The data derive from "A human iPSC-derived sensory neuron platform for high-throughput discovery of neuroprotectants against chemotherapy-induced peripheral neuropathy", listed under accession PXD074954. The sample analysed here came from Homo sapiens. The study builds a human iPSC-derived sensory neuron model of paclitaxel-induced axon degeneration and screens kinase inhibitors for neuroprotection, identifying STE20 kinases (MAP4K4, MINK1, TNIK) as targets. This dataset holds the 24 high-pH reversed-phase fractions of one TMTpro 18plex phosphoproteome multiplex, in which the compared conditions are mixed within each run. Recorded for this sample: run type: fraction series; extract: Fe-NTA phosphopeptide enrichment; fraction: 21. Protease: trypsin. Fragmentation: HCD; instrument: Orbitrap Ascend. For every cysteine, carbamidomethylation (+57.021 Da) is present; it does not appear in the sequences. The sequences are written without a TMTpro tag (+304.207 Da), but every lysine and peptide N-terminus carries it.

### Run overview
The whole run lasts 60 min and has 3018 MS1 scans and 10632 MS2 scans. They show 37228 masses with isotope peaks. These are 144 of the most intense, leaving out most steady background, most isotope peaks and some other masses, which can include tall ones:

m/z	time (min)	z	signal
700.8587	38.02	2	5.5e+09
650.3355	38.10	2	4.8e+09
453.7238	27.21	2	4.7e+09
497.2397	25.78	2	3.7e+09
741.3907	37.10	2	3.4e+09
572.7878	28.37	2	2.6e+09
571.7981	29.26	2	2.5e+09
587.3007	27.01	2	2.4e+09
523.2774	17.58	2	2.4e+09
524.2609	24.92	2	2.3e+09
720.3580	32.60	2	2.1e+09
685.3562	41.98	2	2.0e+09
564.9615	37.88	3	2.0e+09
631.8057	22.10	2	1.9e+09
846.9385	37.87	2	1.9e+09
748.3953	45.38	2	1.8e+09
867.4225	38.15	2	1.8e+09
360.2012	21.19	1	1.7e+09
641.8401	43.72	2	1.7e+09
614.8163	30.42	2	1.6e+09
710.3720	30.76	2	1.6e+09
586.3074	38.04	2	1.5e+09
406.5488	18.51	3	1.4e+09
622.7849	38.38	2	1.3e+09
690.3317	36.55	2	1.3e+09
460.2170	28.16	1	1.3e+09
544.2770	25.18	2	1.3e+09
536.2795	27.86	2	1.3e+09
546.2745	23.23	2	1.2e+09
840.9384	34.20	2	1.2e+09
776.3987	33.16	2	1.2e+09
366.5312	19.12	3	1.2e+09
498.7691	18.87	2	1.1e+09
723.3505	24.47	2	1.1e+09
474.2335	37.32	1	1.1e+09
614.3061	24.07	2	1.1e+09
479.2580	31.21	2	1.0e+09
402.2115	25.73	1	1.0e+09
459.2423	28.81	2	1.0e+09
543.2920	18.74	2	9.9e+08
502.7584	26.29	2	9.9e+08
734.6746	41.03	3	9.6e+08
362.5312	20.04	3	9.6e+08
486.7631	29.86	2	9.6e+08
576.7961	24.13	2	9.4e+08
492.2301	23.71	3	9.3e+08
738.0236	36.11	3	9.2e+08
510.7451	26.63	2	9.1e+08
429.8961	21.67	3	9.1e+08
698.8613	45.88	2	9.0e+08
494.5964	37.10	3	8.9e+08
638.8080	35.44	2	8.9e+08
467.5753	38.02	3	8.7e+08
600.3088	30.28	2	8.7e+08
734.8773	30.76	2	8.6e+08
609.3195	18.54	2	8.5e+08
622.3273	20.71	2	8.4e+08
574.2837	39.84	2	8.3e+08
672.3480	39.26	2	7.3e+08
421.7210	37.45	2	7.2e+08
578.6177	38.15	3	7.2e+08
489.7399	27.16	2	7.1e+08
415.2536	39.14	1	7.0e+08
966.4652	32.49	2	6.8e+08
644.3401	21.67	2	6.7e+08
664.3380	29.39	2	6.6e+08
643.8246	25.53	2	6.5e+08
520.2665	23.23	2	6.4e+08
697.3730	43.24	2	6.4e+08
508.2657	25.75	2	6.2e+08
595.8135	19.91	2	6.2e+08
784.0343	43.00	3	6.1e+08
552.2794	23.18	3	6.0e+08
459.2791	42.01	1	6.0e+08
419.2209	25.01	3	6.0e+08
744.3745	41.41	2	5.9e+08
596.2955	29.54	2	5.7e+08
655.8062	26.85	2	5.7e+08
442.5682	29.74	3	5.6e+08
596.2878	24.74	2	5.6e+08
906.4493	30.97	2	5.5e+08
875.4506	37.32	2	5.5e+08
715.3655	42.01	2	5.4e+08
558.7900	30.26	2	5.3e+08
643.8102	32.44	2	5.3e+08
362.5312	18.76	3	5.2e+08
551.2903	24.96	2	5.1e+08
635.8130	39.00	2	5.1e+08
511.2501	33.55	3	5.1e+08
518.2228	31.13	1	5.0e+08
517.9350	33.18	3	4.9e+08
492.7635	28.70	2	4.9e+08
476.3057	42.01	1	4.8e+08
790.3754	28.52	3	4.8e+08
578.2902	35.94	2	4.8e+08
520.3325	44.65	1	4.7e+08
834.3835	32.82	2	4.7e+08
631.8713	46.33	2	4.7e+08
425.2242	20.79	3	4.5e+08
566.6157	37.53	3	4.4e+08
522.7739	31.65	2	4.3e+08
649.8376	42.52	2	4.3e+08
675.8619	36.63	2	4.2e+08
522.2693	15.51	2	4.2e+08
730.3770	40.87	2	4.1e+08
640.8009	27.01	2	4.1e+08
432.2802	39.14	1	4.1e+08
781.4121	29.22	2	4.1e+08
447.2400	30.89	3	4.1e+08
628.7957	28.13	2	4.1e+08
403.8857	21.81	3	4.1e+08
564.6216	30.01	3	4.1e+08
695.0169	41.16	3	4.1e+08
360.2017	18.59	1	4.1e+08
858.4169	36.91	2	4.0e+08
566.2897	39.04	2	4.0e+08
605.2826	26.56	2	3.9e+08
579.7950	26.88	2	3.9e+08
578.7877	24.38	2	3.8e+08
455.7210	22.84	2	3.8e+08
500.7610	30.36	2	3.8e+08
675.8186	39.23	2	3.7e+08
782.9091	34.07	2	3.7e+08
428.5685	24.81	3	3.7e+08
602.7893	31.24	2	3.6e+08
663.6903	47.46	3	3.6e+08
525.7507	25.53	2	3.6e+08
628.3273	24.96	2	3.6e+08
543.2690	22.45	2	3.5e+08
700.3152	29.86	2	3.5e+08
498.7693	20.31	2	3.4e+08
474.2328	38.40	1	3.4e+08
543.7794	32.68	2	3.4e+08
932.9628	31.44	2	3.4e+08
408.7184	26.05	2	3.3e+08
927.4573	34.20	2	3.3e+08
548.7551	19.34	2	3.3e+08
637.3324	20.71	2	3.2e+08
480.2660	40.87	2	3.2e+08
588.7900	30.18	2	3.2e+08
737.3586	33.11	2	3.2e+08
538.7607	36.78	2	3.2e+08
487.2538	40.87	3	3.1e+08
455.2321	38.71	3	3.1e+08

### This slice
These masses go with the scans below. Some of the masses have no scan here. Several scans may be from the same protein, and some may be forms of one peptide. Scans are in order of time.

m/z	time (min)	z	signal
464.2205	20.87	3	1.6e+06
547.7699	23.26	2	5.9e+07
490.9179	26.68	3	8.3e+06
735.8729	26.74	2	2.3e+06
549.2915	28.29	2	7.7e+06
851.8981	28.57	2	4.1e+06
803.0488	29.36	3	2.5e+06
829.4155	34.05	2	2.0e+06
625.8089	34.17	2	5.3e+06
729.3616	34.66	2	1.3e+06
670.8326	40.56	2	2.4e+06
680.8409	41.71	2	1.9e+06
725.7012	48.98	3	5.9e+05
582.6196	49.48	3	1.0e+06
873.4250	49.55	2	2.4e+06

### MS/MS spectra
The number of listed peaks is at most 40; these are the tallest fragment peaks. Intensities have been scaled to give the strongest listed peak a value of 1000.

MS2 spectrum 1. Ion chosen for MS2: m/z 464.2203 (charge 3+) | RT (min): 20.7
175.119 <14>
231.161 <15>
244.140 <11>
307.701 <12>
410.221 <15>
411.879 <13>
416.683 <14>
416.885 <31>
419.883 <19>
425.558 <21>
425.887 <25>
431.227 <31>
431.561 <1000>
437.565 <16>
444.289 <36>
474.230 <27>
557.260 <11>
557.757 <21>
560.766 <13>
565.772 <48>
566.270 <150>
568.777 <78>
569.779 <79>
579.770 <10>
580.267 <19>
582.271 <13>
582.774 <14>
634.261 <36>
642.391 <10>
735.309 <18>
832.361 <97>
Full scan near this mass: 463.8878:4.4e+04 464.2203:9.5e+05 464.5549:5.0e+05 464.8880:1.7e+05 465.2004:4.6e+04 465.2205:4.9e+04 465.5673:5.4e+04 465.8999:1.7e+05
Proposed peptide: RPTCTES[Phospho]R - high, 90%; alternatively RPTCT[Phospho]ESR - very low, 5%
Explained peaks, assuming the first:
mz,ion
175.119,y1
231.161,b1^2+
244.140,y2-H3PO4
410.221,b4^2+
416.683,y7-H3PO4^2+
431.561,precursor-H3PO4^3+
474.230,y4-H3PO4
634.261,y5-H3PO4
642.391,b3-NH3
735.309,y6-H3PO4
832.361,y7-H3PO4

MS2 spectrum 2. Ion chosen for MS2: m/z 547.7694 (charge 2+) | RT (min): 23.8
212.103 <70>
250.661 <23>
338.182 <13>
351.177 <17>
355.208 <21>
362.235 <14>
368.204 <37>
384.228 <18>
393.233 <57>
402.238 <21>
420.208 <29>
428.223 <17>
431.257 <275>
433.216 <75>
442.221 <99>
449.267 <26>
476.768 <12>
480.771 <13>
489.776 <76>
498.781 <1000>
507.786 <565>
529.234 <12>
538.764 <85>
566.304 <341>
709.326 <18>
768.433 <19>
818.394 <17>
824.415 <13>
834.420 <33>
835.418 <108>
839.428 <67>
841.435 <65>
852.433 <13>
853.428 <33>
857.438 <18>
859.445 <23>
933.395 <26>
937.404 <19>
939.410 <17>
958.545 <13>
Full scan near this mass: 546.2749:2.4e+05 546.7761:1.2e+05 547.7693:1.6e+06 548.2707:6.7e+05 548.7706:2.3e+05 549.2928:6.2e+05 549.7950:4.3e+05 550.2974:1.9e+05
Proposed peptide: no reliable match

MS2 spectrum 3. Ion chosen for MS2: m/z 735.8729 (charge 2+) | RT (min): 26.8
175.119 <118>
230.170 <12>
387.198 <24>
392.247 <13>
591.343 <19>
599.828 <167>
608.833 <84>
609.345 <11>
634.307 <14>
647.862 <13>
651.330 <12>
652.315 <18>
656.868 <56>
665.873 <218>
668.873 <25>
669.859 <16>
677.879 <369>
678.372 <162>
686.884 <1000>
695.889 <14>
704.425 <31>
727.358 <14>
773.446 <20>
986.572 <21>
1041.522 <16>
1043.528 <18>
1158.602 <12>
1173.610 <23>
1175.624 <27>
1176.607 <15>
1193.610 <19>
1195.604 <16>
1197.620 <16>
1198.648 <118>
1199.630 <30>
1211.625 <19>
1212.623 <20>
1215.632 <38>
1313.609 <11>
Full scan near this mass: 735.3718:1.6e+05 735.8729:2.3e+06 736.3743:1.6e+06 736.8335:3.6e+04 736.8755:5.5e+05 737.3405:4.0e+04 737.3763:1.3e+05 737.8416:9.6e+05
Proposed peptide: SAQLS[Phospho]GRPDR - very high, 99%
Explained peaks:
mz,ion
175.119,y1
387.198,y3
392.247,b1
591.343,b3
599.828,b9-H3PO4^2+
686.884,precursor-H3PO4^2+
704.425,b4
727.358,precursor-NH3^2+
773.446,b5-H3PO4
986.572,b7-H3PO4
1198.648,b9-H3PO4

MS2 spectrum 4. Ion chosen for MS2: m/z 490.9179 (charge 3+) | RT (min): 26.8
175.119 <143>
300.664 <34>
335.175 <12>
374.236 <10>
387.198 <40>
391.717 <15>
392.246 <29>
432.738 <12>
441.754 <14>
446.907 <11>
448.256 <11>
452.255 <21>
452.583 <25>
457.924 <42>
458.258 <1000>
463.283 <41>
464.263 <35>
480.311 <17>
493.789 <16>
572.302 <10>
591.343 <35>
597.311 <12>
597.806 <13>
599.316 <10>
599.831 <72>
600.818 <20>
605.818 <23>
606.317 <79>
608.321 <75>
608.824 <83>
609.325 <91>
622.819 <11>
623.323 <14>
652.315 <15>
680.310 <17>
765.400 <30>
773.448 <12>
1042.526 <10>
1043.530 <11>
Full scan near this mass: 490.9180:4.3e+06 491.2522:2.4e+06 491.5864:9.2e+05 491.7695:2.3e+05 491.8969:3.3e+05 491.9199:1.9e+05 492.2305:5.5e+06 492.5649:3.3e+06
Same neutral mass as scan 3, at another charge and at about the same time. The peaks in common include scan 3's b1, b3, y1 and y3.
Proposed peptide: SAQLS[Phospho]GRPDR - very high, 99%
Explained peaks:
mz,ion
175.119,y1
300.664,y5^2+
335.175,y6-H3PO4^2+
387.198,y3
391.717,y7-H3PO4^2+
392.246,b1
458.258,precursor-H3PO4^3+
463.283,b2
493.789,b7-H3PO4^2+
591.343,b3
599.831,b9-H3PO4^2+
773.448,b5-H3PO4

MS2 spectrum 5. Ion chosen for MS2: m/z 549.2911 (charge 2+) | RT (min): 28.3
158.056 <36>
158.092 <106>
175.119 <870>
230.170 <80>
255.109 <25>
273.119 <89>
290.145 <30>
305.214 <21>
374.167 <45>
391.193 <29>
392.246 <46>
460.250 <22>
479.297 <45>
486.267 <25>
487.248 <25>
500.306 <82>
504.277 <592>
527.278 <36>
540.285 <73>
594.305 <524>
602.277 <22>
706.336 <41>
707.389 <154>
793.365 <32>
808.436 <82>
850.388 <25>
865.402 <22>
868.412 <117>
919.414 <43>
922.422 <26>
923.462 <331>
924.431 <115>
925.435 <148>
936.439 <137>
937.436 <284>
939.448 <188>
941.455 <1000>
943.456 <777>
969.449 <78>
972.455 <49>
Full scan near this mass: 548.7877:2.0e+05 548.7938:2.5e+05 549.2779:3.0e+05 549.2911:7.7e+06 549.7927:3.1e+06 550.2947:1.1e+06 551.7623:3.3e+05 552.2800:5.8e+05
Proposed peptide: SSDLTDR - very high, 99%
Explained peaks:
mz,ion
158.092,y1-NH3
175.119,y1
273.119,y2-NH3
290.145,y2
305.214,whole tag
374.167,y3-NH3
391.193,y3
392.246,b1
486.267,y4-H2O
487.248,y4-NH3
504.277,y4
540.285,precursor-H2O^2+
594.305,b3
602.277,y5-NH3
706.336,y6
707.389,b4
808.436,b5
923.462,b6

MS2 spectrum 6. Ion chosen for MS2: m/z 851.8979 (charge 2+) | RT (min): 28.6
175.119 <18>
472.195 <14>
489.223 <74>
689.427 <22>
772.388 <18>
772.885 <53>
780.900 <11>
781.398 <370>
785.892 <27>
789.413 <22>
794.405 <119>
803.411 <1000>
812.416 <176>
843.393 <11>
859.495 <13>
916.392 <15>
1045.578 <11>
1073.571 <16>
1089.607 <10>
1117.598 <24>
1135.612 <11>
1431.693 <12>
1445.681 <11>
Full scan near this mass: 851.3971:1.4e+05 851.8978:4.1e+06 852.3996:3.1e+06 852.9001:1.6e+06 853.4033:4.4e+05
Proposed peptide: IRDTS[Phospho]QEPCGR - low, 60%; alternatively IRDT[Phospho]SQEPCGR - very low, 30%
Explained peaks, assuming the first:
mz,ion
175.119,y1
472.195,y4-NH3
489.223,y4
689.427,b3
843.393,precursor-NH3^2+
859.495,b5-H3PO4
916.392,y8-H3PO4

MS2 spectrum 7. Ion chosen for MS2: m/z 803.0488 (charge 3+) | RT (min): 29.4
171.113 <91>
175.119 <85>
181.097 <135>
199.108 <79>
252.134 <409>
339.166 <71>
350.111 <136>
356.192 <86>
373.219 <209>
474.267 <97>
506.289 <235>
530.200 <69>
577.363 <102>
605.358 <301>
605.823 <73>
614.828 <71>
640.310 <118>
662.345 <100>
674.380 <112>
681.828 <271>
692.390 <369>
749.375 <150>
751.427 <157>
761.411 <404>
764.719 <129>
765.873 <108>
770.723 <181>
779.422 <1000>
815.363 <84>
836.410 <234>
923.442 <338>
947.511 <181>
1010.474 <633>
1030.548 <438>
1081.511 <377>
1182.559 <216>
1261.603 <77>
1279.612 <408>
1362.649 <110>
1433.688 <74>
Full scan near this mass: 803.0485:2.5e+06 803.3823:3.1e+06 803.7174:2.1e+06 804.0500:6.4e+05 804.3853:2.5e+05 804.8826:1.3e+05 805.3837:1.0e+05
Proposed peptide: SNVSSPAT[Phospho]PTASSSSSTTPTR - very high, 99%
Explained peaks:
mz,ion
171.113,internal PT-CO
175.119,y1
181.097,internal PT-H2O
199.108,internal PT
350.111,internal PAT[Phospho]
356.192,y3-NH3
373.219,y3
474.267,y4
506.289,b2
577.363,a3
605.358,b3
640.310,y13^2+
662.345,y6
674.380,b4-H2O
681.828,y14-H3PO4^2+
692.390,b4
749.375,y7
751.427,a5
761.411,b5-H2O
765.873,y16-H3PO4^2+
779.422,b5
836.410,y8
923.442,y9
947.511,b7
1010.474,y10
1030.548,b8-H3PO4
1081.511,y11
1182.559,y12
1261.603,y13-H2O
1279.612,y13
1362.649,y14-H3PO4
1433.688,y15-H3PO4

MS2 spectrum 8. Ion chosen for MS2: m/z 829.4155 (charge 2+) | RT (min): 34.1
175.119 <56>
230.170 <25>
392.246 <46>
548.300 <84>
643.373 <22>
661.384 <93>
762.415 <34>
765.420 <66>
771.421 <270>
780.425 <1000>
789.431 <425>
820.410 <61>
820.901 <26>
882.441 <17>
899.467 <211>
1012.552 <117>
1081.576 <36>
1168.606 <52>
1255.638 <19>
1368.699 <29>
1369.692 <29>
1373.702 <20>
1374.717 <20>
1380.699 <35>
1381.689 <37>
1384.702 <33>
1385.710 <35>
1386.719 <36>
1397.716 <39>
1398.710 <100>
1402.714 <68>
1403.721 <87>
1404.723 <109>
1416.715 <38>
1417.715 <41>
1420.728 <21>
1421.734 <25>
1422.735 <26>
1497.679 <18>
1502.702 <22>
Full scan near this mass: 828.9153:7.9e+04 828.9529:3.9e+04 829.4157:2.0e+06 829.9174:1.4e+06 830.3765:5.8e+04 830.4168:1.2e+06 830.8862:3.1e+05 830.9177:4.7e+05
Proposed peptide: SSS[Phospho]LPASQNNLR - moderate, 75%; alternatively SS[Phospho]SLPASQNNLR - very low, 15%
Explained peaks, assuming the first:
mz,ion
175.119,y1
392.246,b1
548.300,b3-H3PO4
661.384,b4-H3PO4
780.425,precursor-H3PO4^2+
820.410,precursor-H2O^2+
820.901,precursor-NH3^2+
882.441,y8-NH3
899.467,y8
1012.552,y9
1081.576,y10-H3PO4
1168.606,y11-H3PO4
1385.710,b11-H3PO4
1386.719,b11-H3PO4 isotope

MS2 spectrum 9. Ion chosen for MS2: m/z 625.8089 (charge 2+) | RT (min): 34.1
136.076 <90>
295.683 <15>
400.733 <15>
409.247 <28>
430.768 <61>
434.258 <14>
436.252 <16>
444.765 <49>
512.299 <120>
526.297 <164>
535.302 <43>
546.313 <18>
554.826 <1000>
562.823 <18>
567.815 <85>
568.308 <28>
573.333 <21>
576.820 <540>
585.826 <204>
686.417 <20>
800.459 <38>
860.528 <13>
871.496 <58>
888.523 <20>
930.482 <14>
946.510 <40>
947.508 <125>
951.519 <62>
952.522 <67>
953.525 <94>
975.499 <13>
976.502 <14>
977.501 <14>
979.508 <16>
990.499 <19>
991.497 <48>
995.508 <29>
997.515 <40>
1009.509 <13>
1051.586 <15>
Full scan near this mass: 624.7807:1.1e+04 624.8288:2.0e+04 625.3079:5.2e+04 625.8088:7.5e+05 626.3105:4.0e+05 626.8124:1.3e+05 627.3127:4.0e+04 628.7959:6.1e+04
Proposed peptide: ERLNAYT[Phospho] - moderate, 70%; alternatively ERLNAY[Phospho]T - very low, 25%
Explained peaks, assuming the first:
mz,ion
136.076,Y immonium
400.733,b4-NH3^2+
409.247,b4^2+
434.258,b1
436.252,b5-NH3^2+
444.765,b5^2+
526.297,b6^2+
573.333,b2-NH3
576.820,precursor-H3PO4^2+
686.417,b3-NH3
800.459,b4-NH3
860.528,a5
871.496,b5-NH3
888.523,b5
1051.586,b6

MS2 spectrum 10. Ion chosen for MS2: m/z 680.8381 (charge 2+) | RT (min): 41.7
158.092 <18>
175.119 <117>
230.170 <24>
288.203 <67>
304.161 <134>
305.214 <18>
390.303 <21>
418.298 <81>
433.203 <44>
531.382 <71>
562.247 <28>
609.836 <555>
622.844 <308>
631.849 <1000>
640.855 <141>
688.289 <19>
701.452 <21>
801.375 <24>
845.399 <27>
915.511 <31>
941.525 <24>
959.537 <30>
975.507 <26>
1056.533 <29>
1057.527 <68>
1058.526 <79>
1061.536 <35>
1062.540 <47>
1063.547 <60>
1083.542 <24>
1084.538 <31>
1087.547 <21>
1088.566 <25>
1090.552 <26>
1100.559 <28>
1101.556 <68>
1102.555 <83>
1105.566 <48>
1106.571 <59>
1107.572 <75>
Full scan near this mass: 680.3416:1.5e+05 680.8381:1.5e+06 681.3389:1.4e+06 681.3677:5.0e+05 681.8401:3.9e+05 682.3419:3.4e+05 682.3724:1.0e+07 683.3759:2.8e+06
Proposed peptide: LITS[Phospho]EEER - moderate, 70%; alternatively LIT[Phospho]SEEER - very low, 25%
Explained peaks, assuming the first:
mz,ion
158.092,y1-NH3
175.119,y1
304.161,y2
305.214,whole tag
390.303,a1
418.298,b1
433.203,y3
531.382,b2
562.247,y4
631.849,precursor-H3PO4^2+
701.452,b4-H3PO4
845.399,y7-H3PO4
959.537,b6-H3PO4

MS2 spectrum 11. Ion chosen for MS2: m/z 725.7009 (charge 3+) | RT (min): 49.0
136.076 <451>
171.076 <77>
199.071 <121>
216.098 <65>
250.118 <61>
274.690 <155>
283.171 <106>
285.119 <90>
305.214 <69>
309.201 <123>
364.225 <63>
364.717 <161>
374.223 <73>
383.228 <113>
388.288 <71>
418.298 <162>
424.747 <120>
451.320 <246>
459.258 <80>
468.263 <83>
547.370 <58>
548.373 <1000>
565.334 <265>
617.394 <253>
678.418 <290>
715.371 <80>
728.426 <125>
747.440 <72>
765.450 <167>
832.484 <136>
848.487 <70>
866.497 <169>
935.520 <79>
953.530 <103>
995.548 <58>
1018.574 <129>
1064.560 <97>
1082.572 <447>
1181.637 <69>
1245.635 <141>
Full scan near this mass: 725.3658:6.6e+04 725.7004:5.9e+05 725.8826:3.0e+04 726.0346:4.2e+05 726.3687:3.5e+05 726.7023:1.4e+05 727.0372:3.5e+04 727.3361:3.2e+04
Proposed peptide: LM[Oxidation]LSTSEYSQS[Phospho]PK - very high, 99%
Explained peaks:
mz,ion
136.076,Y immonium
216.098,internal SQ
274.690,y2^2+
305.214,whole tag
309.201,y3-H3PO4^2+
418.298,b1
451.320,y1
548.373,y2
565.334,b2
617.394,y3-H3PO4
678.418,b3
715.371,y3
747.440,b4-H2O
765.450,b4
832.484,y5-H3PO4
848.487,b5-H2O
866.497,b5
935.520,b6-H2O
953.530,b6
995.548,y6-H3PO4
1018.574,b7-CH4SO
1064.560,b7-H2O
1082.572,b7
1181.637,b8-CH4SO
1245.635,b8

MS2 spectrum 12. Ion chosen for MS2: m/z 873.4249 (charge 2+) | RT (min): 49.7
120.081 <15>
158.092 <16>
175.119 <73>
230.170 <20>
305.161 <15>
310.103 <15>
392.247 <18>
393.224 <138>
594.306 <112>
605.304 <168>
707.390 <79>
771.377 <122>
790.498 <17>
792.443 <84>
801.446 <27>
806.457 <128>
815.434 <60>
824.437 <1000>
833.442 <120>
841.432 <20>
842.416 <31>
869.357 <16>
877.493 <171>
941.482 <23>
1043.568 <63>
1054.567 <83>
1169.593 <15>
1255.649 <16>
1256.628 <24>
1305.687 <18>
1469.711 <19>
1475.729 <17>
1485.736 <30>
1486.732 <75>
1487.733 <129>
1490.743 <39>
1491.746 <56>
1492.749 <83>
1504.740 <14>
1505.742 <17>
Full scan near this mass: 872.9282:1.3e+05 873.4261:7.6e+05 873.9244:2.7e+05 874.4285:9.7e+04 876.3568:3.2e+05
Proposed peptide: SSDLVAPS[Phospho]PDAFR - very high, 99%
Explained peaks:
mz,ion
120.081,F immonium
158.092,y1-NH3
175.119,y1
305.161,y2-NH3
392.247,b1
393.224,y3
594.306,b3
605.304,y5
707.390,b4
771.377,y7-H3PO4
806.457,b5
824.437,precursor-H3PO4^2+
842.416,y8-H3PO4
869.357,y7
877.493,b6
941.482,y9-H3PO4
1043.568,b8-H3PO4
1054.567,y10-H3PO4
1169.593,y11-H3PO4
1255.649,b10-H3PO4
1256.628,y12-H3PO4

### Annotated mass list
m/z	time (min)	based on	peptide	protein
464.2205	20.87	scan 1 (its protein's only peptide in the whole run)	RPTCTES[Phospho]R (site uncertain)	CEP68 (rests on one peptide)
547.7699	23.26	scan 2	no label	-
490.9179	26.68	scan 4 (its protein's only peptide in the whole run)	SAQLS[Phospho]GRPDR	RND2 (rests on one peptide)
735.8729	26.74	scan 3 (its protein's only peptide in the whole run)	SAQLS[Phospho]GRPDR	RND2 (rests on one peptide)
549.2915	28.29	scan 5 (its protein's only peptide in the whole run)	SSDLTDR	AQP1 (rests on one peptide)
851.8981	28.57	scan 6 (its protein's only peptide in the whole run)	IRDTS[Phospho]QEPCGR (site uncertain)	ANK3 (rests on one peptide)
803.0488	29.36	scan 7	SNVSSPAT[Phospho]PTASSSSSTTPTR	TP53BP1
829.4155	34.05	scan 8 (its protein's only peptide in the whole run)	SSS[Phospho]LPASQNNLR (site uncertain)	ARL2BP (rests on one peptide)
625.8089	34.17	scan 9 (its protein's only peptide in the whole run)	ERLNAYT[Phospho] (site uncertain)	GPM6A (rests on one peptide)
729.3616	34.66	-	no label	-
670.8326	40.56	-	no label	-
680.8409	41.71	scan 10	LITS[Phospho]EEER (site uncertain)	TP53BP1
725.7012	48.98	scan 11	LM[Oxidation]LSTSEYSQS[Phospho]PK	TP53BP1
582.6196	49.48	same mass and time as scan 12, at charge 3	SSDLVAPS[Phospho]PDAFR	TP53BP1
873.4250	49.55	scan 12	SSDLVAPS[Phospho]PDAFR	TP53BP1

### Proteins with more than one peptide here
- Scans 7, 10, 11 and 12: 4 peptides of TP53-binding protein 1 (TP53BP1, Q12888). These scans cover residues 359-371, 515-527, 1631-1651 and 1670-1677 of its 1972 residues.